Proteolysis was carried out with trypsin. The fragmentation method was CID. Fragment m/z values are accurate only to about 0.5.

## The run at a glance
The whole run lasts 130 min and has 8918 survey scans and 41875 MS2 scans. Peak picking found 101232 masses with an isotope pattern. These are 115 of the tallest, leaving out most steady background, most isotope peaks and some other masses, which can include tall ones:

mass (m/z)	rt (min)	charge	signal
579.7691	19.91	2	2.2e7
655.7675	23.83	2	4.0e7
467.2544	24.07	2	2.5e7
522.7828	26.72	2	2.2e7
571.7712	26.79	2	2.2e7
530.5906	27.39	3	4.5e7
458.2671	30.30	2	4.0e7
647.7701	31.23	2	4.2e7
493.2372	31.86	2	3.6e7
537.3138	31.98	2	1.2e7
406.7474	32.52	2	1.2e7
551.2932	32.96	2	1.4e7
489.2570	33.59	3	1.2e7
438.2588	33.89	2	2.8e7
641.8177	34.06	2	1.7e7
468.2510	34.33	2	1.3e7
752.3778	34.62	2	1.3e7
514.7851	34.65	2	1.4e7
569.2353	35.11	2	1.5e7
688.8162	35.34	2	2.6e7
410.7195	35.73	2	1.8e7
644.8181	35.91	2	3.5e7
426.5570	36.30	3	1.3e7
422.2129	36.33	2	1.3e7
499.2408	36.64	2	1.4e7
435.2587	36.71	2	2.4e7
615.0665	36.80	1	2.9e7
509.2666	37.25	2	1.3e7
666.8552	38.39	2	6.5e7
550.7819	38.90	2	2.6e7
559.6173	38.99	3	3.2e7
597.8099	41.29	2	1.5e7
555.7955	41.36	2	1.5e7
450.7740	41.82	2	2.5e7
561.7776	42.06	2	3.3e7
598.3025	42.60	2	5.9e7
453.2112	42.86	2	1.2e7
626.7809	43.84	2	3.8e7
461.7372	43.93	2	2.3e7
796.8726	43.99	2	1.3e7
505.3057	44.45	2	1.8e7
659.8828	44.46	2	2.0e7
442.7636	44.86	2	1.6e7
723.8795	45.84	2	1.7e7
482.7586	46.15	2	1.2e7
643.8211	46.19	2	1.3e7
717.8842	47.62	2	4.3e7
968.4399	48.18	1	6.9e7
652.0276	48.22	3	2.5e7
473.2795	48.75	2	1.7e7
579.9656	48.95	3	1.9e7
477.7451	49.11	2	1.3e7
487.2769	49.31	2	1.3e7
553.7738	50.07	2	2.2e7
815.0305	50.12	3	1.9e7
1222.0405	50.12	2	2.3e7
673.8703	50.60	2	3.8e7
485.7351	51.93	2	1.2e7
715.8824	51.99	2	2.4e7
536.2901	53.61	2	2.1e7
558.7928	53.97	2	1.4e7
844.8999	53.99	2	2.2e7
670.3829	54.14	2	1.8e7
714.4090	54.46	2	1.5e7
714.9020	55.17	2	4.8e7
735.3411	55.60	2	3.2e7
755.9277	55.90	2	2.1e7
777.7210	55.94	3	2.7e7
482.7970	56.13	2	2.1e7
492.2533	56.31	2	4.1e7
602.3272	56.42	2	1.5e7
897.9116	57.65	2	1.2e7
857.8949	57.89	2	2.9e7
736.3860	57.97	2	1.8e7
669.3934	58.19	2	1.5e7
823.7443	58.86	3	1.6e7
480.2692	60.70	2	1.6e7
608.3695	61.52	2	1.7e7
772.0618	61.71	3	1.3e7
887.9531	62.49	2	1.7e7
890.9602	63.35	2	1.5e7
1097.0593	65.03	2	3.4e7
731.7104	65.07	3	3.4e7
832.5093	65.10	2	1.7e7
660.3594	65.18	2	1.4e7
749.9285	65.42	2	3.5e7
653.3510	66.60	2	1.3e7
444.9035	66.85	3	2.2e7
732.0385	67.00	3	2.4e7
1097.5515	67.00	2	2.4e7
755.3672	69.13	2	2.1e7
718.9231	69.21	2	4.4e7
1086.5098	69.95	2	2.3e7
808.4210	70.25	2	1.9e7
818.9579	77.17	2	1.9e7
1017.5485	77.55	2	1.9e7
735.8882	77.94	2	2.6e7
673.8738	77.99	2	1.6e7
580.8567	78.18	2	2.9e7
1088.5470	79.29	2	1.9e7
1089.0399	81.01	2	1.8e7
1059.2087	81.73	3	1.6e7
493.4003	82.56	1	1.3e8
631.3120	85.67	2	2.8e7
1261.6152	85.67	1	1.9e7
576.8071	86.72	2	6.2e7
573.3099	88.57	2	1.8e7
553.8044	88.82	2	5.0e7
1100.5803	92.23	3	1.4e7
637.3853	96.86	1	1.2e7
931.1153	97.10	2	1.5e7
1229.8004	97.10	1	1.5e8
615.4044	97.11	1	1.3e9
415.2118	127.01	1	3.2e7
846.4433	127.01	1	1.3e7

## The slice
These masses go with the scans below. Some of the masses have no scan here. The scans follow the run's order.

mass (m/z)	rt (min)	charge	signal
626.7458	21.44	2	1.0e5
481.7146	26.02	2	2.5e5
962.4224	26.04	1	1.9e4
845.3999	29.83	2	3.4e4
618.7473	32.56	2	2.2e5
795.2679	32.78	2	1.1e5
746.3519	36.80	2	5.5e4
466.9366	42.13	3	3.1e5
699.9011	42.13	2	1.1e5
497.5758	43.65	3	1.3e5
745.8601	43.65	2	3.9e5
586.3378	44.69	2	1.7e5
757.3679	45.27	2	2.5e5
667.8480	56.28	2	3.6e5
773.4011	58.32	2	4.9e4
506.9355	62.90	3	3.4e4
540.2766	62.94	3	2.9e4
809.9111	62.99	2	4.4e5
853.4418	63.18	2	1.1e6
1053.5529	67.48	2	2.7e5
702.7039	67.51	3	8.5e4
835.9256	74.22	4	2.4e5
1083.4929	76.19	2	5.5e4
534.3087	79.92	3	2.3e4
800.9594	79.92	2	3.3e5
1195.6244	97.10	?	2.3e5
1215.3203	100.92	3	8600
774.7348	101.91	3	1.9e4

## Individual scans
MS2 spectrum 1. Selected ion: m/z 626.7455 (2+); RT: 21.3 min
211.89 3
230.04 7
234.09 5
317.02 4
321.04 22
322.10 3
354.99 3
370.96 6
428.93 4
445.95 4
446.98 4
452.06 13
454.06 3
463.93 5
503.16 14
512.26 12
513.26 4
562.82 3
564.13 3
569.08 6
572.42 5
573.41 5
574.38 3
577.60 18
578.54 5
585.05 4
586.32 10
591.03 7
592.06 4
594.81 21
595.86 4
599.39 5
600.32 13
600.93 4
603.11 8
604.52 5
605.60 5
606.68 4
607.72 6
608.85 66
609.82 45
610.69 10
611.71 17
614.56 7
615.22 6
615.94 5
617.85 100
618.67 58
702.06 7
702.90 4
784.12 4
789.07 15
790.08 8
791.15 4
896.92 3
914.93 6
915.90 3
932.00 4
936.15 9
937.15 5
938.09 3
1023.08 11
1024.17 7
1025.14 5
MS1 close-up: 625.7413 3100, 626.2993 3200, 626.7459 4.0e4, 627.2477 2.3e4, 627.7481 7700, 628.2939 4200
Putative peptide: DNSM(+15.99)SSYMSSK (99%)
Peak annotations: b2-H2O = 211.89, b2 = 230.04, y2 = 234.09, b3 = 317.02, y3 = 321.04, b4-H2O = 445.95, y4 = 452.06, b4 = 463.93, y9-H2O++ = 503.16, y9++ = 512.26, y5 = 615.22, p-H2O++ = 617.85, y6 = 702.06, y6 isotope = 702.90, b7-NH3 = 784.12, y7 = 789.07, y7 isotope = 790.08, b8 = 932.00, y8 = 936.15, y8 isotope = 937.15, y9 = 1023.08, y9 isotope = 1024.17

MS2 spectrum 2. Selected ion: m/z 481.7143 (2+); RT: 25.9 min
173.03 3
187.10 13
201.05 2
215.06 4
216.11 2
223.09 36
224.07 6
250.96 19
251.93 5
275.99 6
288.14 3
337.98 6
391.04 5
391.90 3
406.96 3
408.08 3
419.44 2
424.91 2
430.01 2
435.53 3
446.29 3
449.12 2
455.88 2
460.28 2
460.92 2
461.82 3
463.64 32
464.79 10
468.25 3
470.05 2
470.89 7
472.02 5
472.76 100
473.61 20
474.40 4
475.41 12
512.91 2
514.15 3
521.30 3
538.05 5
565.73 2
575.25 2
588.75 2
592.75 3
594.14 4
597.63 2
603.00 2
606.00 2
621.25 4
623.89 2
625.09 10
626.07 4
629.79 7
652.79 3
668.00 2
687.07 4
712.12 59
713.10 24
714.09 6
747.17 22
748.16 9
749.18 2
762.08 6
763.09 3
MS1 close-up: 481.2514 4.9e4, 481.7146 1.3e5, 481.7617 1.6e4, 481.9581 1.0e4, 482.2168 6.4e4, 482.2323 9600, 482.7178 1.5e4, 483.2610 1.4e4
Putative peptide: SYSSFDTR (90%)
Peak annotations: a2 = 223.09, b2 = 250.96, y2 = 275.99, b3 = 337.98, y3 = 391.04, b4-H2O = 406.96, p-H2O++ = 472.76, y4 = 538.05, y5 = 625.09, y5 isotope = 626.07, b6 = 687.07, y6 = 712.12, y6 isotope = 713.10

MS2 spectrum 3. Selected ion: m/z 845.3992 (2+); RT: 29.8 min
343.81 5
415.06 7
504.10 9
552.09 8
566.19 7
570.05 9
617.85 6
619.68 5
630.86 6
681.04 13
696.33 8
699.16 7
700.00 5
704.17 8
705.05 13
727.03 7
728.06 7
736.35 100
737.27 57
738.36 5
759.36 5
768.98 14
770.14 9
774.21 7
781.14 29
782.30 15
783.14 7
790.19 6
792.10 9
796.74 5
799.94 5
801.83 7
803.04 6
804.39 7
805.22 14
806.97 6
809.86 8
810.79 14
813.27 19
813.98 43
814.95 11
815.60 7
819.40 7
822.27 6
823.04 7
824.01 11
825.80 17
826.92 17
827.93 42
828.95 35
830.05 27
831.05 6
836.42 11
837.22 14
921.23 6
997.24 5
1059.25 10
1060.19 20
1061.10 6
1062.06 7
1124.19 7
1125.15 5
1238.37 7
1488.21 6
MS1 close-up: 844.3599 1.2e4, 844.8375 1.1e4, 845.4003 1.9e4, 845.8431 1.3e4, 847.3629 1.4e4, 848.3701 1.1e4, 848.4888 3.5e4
Putative peptide: no peptide assigned

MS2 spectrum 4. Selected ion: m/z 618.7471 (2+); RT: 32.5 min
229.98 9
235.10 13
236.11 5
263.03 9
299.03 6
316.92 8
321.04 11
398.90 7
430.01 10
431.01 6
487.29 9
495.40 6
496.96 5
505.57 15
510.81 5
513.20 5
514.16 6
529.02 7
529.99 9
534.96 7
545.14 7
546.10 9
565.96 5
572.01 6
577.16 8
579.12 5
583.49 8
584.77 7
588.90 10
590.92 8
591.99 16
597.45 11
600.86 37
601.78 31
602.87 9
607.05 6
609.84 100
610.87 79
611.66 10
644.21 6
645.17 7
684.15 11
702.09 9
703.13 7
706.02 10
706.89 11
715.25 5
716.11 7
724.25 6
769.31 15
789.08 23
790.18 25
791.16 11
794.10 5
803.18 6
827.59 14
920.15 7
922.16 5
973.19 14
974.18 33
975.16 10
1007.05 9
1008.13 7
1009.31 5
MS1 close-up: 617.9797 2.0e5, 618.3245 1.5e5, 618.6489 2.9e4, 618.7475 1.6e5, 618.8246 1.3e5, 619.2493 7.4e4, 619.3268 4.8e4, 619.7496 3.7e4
Relative to scan 1, this peptide measures about 16.00 Da lighter. The peaks in common include scan 1's b2, b3, y3, y6 and y7. Moved by the same mass: that scan's y8 to 920.15, y9 to 1007.05.
Putative peptide: DNSMSSYMSSK (95%)
Peak annotations: b2 = 229.98, b3 = 316.92, y3 = 321.04, b4-H2O = 430.01, b5 = 534.96, p-H2O++ = 609.84, y6-H2O = 684.15, y6 = 702.09, y7 = 789.08, y8 = 920.15, y9 = 1007.05, y9 isotope = 1008.13

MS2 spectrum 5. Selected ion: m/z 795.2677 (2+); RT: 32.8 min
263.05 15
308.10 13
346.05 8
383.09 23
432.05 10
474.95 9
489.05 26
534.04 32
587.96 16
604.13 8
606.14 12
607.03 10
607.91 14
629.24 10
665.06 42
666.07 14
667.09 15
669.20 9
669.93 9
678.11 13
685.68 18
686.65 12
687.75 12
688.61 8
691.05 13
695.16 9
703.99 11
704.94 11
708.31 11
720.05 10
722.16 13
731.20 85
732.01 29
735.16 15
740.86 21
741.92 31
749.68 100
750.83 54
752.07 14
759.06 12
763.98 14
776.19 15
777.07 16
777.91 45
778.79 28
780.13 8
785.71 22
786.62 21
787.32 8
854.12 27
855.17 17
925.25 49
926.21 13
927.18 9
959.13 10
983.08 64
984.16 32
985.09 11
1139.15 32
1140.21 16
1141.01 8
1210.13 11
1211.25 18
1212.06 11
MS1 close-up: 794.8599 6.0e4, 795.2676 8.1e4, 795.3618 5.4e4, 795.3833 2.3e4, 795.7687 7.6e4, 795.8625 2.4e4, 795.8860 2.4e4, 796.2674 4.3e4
Putative peptide: unidentified

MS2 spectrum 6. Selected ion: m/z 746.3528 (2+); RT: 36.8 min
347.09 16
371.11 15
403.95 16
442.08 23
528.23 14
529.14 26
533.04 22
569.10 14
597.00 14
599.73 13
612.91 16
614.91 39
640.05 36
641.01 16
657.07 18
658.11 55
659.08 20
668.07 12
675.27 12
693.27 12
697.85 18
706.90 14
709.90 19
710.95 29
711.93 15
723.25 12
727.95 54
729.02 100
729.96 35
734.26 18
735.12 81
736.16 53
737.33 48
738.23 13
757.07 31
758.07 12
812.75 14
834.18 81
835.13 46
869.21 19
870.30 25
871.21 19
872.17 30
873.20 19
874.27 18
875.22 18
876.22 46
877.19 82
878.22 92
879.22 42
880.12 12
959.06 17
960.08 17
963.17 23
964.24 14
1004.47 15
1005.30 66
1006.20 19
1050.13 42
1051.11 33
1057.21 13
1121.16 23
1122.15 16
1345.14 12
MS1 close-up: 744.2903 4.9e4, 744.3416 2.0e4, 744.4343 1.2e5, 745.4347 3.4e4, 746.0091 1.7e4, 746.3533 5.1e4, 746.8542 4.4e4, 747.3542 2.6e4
Putative peptide: AAEVASEVN(+0.98)SWAEK (95%)
Peak annotations: y3 = 347.09, b4 = 371.11, b5 = 442.08, b6 = 529.14, y4 = 533.04, b7-H2O = 640.05, b7-H2O isotope = 641.01, b7 = 658.11, b7 isotope = 659.08, y12++ = 675.27, y13++ = 710.95, y6 = 735.12, b8 = 757.07, b8 isotope = 758.07, y7 = 834.18, y7 isotope = 835.13, b9 = 872.17, b9 isotope = 873.20, b10 = 959.06, y8 = 963.17, y8 isotope = 964.24, y9 = 1050.13, y9 isotope = 1051.11, y10 = 1121.16, y10 isotope = 1122.15

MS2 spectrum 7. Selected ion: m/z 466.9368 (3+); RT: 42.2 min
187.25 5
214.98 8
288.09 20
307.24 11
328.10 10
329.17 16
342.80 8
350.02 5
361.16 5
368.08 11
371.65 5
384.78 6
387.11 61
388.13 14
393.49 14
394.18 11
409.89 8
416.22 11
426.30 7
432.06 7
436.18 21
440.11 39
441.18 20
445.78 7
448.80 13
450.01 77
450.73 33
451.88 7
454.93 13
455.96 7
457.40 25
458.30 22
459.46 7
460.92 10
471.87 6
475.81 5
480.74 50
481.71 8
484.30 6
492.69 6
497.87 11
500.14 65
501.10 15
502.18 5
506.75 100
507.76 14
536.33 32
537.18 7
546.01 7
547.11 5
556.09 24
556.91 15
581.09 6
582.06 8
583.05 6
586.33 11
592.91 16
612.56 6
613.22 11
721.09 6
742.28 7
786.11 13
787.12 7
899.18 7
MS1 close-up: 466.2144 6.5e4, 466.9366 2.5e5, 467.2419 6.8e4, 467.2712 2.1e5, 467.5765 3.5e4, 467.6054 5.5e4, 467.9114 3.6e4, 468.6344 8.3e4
Putative peptide: KDTSPQEILVIR (90%)
Peak annotations: y2 = 288.09, y5++ = 307.24, b3-NH3 = 328.10, b6++ = 329.17, y6++ = 371.65, y3 = 387.11, y3 isotope = 388.13, b7++ = 393.49, b4 = 432.06, y7++ = 436.18, b8++ = 450.01, p-H2O+++ = 460.92, y8++ = 484.30, b9-H2O++ = 497.87, y4 = 500.14, y4 isotope = 501.10, b9++ = 506.75, b10++ = 556.09, y5 = 613.22, y6 = 742.28, b7 = 786.11, b7 isotope = 787.12, b8 = 899.18

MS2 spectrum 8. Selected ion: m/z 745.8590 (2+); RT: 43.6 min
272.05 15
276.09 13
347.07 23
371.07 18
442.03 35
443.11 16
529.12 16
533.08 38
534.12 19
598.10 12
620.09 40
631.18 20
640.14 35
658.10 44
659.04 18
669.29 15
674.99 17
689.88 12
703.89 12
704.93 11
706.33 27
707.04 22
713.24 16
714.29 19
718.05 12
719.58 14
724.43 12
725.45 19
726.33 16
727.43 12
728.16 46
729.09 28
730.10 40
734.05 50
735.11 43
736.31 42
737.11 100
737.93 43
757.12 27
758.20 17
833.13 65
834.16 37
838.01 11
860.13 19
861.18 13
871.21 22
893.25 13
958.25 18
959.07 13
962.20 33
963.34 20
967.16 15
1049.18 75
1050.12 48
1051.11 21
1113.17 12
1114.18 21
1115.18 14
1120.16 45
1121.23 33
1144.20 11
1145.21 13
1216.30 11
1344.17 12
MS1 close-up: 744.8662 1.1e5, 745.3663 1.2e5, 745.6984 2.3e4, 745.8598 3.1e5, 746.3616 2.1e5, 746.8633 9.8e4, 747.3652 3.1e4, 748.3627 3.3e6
Compared with scan 6, the neutral mass is about 0.99 Da lighter. The peaks in common include that scan's b4, b5, b6, b7, b8, y3 and y4.
Putative peptide: AAEVASEVNSWAEK (99%)
Peak annotations: b3 = 272.05, y2 = 276.09, y3 = 347.07, b4 = 371.07, b5 = 442.03, b6 = 529.12, y4 = 533.08, y5 = 620.09, b7 = 658.10, b7 isotope = 659.04, y6 = 734.05, p-H2O++ = 737.11, b8 = 757.12, b8 isotope = 758.20, y7 = 833.13, y7 isotope = 834.16, b9 = 871.21, b10 = 958.25, b10 isotope = 959.07, y8 = 962.20, y8 isotope = 963.34, y9 = 1049.18, y9 isotope = 1050.12, y10 = 1120.16, y10 isotope = 1121.23, b11 = 1144.20

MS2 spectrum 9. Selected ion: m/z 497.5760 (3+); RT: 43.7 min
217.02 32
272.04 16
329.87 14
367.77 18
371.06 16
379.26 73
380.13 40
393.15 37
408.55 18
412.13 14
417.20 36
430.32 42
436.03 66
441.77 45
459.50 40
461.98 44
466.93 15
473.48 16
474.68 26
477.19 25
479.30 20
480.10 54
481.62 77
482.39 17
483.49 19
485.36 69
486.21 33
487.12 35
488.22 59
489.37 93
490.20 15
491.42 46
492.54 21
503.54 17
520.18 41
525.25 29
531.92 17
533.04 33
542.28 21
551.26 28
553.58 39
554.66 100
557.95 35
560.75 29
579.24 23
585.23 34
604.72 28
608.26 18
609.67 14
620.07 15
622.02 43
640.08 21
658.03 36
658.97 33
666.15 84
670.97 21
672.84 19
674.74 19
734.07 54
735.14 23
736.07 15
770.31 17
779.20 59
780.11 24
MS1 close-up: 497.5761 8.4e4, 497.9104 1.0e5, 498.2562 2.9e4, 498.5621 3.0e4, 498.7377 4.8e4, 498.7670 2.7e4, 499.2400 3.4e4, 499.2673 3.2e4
Same neutral mass as scan 8, in a different charge state and at about the same time. The peaks in common include scan 8's b3, b4, b7, y4, y5 and y6.
Putative peptide: AAEVASEVNSWAEK (99%)
Peak annotations: b3 = 272.04, y3-NH3 or b7++ = 329.87, b4 = 371.06, b8++ = 379.26, y7++ = 417.20, b9++ = 436.03, y8++ = 481.62, p-H2O+++ = 491.42, y9++ = 525.25, y4 = 533.04, y10++ = 560.75, b12++ = 608.26, y5 = 620.07, b7 = 658.03, b13++ = 672.84, y12++ = 674.74, y6 = 734.07, y6 isotope = 735.14

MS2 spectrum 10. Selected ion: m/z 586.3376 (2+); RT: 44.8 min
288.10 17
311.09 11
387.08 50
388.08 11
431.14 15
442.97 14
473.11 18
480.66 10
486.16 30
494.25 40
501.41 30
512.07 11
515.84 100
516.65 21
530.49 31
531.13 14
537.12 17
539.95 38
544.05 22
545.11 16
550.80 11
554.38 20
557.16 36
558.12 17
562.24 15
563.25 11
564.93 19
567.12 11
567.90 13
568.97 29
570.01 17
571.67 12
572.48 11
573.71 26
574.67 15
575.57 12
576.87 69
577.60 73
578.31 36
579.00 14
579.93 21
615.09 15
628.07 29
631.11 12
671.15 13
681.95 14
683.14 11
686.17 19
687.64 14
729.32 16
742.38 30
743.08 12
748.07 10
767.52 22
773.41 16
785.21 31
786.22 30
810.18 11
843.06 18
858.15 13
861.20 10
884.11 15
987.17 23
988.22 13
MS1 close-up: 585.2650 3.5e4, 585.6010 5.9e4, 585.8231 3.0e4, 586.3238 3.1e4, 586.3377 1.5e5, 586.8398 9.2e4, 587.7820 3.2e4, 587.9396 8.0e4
Putative peptide: AIEETAAVVLR (99%)
Peak annotations: y2 = 288.10, y3 = 387.08, y3 isotope = 388.08, b4 = 442.97, y4 = 486.16, y9++ = 494.25, b5 = 544.05, y10++ = 550.80, y5 = 557.16, y5 isotope = 558.12, p-H2O++ = 576.87, b6 = 615.09, b7 = 686.17, y7 = 729.32, b8 = 785.21

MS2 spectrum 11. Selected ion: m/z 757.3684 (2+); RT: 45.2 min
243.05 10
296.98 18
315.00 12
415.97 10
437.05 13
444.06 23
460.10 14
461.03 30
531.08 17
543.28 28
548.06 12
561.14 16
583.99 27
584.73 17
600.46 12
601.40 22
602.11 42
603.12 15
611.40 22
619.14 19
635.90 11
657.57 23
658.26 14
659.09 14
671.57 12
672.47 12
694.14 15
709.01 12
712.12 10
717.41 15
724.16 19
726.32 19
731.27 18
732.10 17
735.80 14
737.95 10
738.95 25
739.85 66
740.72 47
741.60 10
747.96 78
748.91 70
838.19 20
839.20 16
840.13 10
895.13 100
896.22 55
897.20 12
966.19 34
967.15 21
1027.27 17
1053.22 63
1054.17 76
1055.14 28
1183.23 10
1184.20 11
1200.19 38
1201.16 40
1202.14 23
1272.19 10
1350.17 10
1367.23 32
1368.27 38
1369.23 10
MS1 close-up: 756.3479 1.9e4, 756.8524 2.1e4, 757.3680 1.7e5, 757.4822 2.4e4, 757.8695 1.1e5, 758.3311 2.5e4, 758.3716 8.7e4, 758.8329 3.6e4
Putative peptide: GNAAFSAGNYTEAIK (99%)
Peak annotations: b3 or y2-NH3 = 243.05, b4-NH3 = 296.98, b5-NH3 = 444.06, y4 = 460.10, b5 = 461.03, b6-NH3 = 531.08, b6 = 548.06, y5 = 561.14, y11++ = 600.46, b7 = 619.14, y13++ = 671.57, y6 = 724.16, p-H2O++ = 747.96, y7 = 838.19, y8 = 895.13, y8 isotope = 896.22, y9 = 966.19, y9 isotope = 967.15, y10 = 1053.22, b11 = 1054.17, b11 isotope = 1055.14, b12 = 1183.23, y11 = 1200.19, b14 = 1367.23

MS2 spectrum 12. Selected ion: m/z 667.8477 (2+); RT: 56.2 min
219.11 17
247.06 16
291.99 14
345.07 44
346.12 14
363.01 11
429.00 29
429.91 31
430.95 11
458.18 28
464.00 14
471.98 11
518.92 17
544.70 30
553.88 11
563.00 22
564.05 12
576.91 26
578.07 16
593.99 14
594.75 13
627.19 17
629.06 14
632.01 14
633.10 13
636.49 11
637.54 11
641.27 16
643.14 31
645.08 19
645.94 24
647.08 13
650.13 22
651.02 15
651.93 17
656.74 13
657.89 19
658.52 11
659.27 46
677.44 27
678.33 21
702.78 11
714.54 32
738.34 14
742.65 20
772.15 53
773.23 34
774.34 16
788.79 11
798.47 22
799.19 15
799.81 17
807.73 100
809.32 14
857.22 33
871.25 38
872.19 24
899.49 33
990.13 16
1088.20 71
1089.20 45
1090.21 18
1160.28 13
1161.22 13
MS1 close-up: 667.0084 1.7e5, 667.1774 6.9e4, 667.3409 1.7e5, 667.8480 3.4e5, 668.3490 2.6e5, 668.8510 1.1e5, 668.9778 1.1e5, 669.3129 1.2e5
Putative peptide: FVGC(+57.02)VENALGIR (99%)
Peak annotations: a2 = 219.11, b2 = 247.06, y3 = 345.07, y4 = 458.18, b4 = 464.00, y10++ = 544.70, b5 = 563.00, y6 = 643.14, p-H2O++ = 658.52, y7 = 772.15, y7 isotope = 773.23, y8 = 871.25, y8 isotope = 872.19, b9 = 990.13, y10 = 1088.20, y10 isotope = 1089.20, b11 = 1160.28

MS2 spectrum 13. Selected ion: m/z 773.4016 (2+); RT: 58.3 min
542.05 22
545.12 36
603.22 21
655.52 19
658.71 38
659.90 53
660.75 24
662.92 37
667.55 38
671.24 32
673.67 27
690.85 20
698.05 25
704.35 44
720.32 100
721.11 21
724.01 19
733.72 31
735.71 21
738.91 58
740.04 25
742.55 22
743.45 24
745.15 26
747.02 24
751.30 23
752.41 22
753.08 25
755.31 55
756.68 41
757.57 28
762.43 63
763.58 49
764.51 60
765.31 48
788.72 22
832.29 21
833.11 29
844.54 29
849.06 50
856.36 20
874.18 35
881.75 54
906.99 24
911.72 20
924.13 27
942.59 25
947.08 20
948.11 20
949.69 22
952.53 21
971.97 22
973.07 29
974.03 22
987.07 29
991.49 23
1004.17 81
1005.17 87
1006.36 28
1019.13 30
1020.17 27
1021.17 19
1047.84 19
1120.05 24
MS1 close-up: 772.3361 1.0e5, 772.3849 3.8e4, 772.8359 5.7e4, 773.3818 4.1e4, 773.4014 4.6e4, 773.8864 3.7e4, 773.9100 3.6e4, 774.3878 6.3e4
Putative peptide: ILAMIGDGATDLEAR (55%); else another sequence or form (45%)
Peak annotations: y5 = 603.22, y6 = 704.35, p-H2O++ = 764.51, y8 = 832.29, y10 = 1004.17

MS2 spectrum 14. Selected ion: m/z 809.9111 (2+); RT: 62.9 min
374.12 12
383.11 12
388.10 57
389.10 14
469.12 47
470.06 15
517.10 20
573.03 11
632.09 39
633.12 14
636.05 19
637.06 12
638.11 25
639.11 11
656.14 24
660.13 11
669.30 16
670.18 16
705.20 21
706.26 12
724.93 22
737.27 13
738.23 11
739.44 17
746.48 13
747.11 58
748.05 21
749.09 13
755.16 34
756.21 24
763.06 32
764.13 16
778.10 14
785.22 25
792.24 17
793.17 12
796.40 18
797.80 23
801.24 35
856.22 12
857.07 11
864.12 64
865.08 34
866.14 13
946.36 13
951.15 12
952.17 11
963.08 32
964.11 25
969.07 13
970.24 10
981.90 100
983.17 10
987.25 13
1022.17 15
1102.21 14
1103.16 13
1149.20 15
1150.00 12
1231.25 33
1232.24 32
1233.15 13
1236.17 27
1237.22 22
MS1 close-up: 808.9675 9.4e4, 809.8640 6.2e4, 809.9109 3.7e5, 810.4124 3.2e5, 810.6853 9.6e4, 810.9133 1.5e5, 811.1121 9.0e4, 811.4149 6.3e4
Putative peptide: AVIVSWVTMDEPGSK (99%)
Peak annotations: b4 = 383.11, y4 = 388.10, y4 isotope = 389.10, y5 = 517.10, y6 = 632.09, y6 isotope = 633.12, b6-H2O = 638.11, b6-H2O isotope = 639.11, b6 = 656.14, b7-H2O = 737.27, b7 = 755.16, y7 = 763.06, y7 isotope = 764.13, b8 = 856.22, y8 = 864.12, y8 isotope = 865.08, y9 = 963.08, y9 isotope = 964.11, b9 = 987.25, b10 = 1102.21, y10 = 1149.20, y10 isotope = 1150.00, b11 = 1231.25, b11 isotope = 1232.24, y11 = 1236.17, y11 isotope = 1237.22

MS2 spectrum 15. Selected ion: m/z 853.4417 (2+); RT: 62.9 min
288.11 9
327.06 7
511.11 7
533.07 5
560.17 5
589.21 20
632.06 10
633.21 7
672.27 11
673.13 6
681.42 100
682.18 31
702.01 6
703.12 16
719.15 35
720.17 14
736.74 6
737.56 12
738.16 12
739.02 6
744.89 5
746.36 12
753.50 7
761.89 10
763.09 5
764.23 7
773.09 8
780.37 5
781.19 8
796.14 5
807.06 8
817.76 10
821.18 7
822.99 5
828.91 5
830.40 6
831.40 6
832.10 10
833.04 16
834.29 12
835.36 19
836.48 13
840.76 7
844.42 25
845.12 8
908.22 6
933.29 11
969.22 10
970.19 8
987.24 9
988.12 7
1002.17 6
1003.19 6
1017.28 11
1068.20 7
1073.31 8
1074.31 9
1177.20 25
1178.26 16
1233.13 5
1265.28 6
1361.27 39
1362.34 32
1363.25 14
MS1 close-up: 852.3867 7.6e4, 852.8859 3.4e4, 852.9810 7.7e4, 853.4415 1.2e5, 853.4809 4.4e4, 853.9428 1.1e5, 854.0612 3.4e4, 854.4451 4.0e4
Putative peptide: SGSLPSPFTISQTDLR (99%)
Peak annotations: y2 = 288.11, b4-H2O = 327.06, b6-H2O = 511.11, y10++ = 589.21, y5 = 632.06, y12-H2O++ = 672.27, y12++ = 681.42, y6 = 719.15, y6 isotope = 720.17, y13++ = 738.16, b8 = 773.09, y14++ = 781.19, y7 = 832.10, p-H2O++ = 844.42, y8 = 933.29, b10-H2O = 969.22, b10 = 987.24, b11 = 1074.31, y12 = 1361.27, y12 isotope = 1362.34

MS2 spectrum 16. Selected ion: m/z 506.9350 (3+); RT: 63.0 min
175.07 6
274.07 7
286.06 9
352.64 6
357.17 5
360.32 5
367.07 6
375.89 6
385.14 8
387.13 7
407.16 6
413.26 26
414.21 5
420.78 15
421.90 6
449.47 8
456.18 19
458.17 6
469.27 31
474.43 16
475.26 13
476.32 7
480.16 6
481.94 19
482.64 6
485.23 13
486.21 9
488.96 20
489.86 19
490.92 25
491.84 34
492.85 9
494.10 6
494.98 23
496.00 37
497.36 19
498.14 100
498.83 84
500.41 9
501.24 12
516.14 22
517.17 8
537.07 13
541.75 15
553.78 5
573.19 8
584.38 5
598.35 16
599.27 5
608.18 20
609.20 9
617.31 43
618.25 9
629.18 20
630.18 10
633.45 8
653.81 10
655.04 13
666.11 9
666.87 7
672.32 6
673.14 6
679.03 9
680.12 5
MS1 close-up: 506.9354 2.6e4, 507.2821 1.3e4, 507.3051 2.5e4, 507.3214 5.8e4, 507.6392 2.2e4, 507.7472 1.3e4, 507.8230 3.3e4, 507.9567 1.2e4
Putative peptide: N(+0.98)GIPLTTAAAANFTR (75%); else another sequence or form (25%)
Peak annotations: y1 = 175.07, b3 = 286.06, b8++ = 385.14, b9++ = 420.78, b10++ = 456.18, b11++ = 491.84, b5 = 496.00, y4 = 537.07, y5 = 608.18, y5 isotope = 609.20, y12++ = 617.31, y6 = 679.03

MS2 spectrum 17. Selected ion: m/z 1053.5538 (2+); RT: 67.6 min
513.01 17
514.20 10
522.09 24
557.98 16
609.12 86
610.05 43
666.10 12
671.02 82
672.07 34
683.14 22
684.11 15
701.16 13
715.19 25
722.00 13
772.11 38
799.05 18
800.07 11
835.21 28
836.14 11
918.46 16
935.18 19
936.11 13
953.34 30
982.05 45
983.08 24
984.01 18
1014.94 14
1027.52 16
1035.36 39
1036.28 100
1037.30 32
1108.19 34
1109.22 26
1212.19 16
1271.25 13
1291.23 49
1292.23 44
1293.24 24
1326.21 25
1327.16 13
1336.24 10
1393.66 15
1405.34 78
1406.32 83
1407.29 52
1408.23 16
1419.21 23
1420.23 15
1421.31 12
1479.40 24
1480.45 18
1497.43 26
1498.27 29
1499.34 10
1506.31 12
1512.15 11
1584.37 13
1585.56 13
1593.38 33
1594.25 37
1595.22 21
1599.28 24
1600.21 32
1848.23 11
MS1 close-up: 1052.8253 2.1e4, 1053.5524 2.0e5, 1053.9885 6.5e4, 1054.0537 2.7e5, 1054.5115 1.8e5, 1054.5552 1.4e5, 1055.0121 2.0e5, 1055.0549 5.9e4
Putative peptide: SIAQISTPDASSILISPYDK (95%)
Peak annotations: b5 = 513.01, y4 = 522.09, y5 = 609.12, y5 isotope = 610.05, b7-H2O = 683.14, b7 = 701.16, y6 = 722.00, y7 = 835.21, y7 isotope = 836.14, y18++ = 953.34, y9 = 1035.36, b13 = 1271.25, y13 = 1405.34, y13 isotope = 1406.32, b15 = 1497.43, b15 isotope = 1498.27, y15 = 1593.38, y15 isotope = 1594.25

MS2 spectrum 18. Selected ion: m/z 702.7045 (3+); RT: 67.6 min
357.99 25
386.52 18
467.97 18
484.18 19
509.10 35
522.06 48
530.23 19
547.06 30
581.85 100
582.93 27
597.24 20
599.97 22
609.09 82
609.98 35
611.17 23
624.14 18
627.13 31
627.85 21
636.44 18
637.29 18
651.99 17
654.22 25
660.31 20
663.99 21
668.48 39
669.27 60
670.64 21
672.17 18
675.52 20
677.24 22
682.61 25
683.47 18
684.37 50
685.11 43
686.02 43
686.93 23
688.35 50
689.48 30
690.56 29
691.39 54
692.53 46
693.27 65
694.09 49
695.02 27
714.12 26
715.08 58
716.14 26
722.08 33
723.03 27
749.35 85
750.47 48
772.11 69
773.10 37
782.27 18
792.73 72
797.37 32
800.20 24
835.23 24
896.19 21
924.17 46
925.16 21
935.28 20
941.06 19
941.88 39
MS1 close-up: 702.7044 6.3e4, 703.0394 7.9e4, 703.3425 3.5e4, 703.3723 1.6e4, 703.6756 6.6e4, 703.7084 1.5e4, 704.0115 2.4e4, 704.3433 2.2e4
Same neutral mass as scan 17, at another charge and at about the same time. Shared peaks include scan 17's y4, y5, y6 and y7.
Putative peptide: SIAQISTPDASSILISPYDK (85%); else another sequence or form (15%)
Peak annotations: y4 = 522.06, y11++ = 597.24, y5 = 609.09, y5 isotope = 609.98, b13++ = 636.44, b14++ = 693.27, y6 = 722.08, b15++ = 749.35, b16++ = 792.73, y15++ = 797.37, y7 = 835.23

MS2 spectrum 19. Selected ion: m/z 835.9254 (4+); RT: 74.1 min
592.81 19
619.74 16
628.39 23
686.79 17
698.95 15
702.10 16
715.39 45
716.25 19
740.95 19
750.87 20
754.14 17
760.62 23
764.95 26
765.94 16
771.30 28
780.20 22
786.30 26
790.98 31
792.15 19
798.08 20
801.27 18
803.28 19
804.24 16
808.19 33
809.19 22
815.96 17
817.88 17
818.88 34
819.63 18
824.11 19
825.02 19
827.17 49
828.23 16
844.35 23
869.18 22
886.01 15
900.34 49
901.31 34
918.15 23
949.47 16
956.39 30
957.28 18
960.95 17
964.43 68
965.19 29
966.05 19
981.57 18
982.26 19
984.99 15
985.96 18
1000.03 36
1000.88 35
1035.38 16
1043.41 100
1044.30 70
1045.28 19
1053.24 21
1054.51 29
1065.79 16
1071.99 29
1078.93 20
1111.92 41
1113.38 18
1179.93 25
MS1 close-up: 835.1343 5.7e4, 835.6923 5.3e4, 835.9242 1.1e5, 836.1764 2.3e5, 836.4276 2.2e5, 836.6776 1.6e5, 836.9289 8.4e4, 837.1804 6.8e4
Putative peptide: KIEELNAAIDSASAQLDAAGGQLRPPYEHLY (99%)
Peak annotations: b11++ = 592.81, b12++ = 628.39, y12++ = 715.39, b15++ = 771.30, y16++ = 900.34, b19++ = 956.39, y17++ = 964.43, y18++ = 1000.03, y19++ = 1043.41

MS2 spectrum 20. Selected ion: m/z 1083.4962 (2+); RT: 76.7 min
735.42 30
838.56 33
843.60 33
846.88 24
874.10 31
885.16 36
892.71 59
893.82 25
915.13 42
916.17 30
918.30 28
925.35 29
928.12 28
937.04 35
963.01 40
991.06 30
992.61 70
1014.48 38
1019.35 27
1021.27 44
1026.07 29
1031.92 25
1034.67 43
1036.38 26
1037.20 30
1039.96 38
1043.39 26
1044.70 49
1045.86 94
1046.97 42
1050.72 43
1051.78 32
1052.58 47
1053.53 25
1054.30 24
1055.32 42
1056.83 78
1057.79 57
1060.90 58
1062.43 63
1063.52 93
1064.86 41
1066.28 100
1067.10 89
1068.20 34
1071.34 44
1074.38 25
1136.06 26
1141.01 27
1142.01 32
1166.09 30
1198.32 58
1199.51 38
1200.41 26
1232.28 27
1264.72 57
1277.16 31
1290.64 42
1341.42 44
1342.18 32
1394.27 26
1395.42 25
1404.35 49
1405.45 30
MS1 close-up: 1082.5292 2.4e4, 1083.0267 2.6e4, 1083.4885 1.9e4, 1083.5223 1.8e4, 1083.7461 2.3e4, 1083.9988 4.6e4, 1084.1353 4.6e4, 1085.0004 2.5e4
Putative peptide: no confident match

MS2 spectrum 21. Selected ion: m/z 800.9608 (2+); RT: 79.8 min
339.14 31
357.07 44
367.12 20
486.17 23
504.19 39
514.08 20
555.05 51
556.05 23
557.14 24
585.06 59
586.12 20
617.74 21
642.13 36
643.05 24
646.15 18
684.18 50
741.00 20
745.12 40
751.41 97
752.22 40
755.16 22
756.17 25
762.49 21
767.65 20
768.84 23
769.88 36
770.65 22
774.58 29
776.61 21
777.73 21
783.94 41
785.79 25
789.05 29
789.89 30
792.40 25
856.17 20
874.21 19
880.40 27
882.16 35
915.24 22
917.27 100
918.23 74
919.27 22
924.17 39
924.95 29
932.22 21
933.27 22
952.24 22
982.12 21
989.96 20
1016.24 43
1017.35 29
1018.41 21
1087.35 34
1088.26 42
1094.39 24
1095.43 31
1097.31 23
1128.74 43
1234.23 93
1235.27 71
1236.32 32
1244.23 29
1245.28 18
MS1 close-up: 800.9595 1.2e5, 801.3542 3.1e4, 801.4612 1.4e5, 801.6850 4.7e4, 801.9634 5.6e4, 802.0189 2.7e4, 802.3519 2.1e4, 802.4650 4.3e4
Putative peptide: VPGIFAVGDVAAFPLK (99%)
Peak annotations: y3 = 357.07, b4 = 367.12, a5 or y4-H2O = 486.17, y4 = 504.19, b5 = 514.08, a6 or y5-H2O = 557.14, b6 = 585.06, b6 isotope = 586.12, y12++ = 617.74, y6 = 646.15, b7 = 684.18, b8 = 741.00, y7 = 745.12, y15++ = 751.41, b9 = 856.17, y9 = 917.27, y9 isotope = 918.23, y10 = 1016.24, y10 isotope = 1017.35, y11 = 1087.35, b12 = 1097.31, y12 = 1234.23, y12 isotope = 1235.27, b13 = 1244.23, b13 isotope = 1245.28

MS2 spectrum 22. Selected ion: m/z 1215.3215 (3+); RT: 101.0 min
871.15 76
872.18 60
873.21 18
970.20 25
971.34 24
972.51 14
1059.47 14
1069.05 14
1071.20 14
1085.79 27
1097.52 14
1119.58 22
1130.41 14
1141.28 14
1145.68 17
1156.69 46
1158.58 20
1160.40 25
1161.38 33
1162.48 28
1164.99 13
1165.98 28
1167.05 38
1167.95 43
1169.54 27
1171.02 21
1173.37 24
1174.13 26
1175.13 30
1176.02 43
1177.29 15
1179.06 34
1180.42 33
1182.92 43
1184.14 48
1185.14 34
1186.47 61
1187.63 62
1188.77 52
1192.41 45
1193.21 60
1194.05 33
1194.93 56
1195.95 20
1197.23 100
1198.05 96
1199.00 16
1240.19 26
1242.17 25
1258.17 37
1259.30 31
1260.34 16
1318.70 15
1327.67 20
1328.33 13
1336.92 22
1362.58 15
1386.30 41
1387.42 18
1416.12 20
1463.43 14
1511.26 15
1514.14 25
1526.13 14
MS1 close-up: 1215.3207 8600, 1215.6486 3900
Putative peptide: STLASEGWDVIVPGIAYGTVVQVESIVPGSLPSSVK at M+2 (30%); else another sequence or form (70%)
Peak annotations: y21++ = 1059.47, y25++ = 1242.17, b26-H2O++ or a13 = 1327.67, b26++ = 1336.92, b27++ = 1386.30, b29++ = 1463.43

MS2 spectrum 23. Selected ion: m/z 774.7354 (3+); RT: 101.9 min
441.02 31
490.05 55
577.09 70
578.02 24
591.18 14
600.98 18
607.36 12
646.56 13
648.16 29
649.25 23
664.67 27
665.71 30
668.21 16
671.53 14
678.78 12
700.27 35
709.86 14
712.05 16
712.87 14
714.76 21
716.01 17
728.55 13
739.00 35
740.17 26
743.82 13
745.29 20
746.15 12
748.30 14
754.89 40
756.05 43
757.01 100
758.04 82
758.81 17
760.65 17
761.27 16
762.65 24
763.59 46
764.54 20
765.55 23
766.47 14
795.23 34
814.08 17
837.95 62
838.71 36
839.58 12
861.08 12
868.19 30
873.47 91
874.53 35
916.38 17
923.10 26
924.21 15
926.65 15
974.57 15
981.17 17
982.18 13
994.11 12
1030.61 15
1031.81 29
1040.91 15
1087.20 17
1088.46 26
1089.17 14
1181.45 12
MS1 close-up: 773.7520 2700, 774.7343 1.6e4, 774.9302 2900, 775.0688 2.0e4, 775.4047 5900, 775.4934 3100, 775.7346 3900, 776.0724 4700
Putative peptide: LELAQLAELEAFAQFASDLDK (99%)
Peak annotations: y4 = 490.05, y5 = 577.09, y5 isotope = 578.02, b11++ = 591.18, y6 = 648.16, b12++ = 664.67, b6 = 668.21, b13++ = 700.27, y7 = 795.23, b15++ = 837.95, b16++ = 873.47, b18++ = 974.57, b20++ = 1088.46, b11 = 1181.45

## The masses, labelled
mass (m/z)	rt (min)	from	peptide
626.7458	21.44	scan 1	DNSM(+15.99)SSYMSSK
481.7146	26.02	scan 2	SYSSFDTR
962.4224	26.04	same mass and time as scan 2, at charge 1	SYSSFDTR
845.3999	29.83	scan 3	unassigned
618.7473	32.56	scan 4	DNSMSSYMSSK
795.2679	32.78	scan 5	unassigned
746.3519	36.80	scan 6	AAEVASEVN(+0.98)SWAEK
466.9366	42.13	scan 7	KDTSPQEILVIR
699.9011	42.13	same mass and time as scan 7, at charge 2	KDTSPQEILVIR
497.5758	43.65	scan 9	AAEVASEVNSWAEK
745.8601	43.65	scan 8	AAEVASEVNSWAEK
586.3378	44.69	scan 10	AIEETAAVVLR
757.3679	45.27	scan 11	GNAAFSAGNYTEAIK
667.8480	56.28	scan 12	FVGC(+57.02)VENALGIR
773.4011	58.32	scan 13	ILAMIGDGATDLEAR (uncertain)
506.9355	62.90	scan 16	N(+0.98)GIPLTTAAAANFTR (uncertain)
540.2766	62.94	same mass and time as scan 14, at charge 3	AVIVSWVTMDEPGSK
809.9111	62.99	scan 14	AVIVSWVTMDEPGSK
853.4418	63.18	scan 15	SGSLPSPFTISQTDLR
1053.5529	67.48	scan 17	SIAQISTPDASSILISPYDK
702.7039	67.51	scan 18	SIAQISTPDASSILISPYDK
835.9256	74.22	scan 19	KIEELNAAIDSASAQLDAAGGQLRPPYEHLY
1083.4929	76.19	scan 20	unassigned
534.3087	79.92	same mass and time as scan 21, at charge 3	VPGIFAVGDVAAFPLK
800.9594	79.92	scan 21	VPGIFAVGDVAAFPLK
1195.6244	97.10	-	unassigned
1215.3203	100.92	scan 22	STLASEGWDVIVPGIAYGTVVQVESIVPGSLPSSVK at M+2 (only a guess)
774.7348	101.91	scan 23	LELAQLAELEAFAQFASDLDK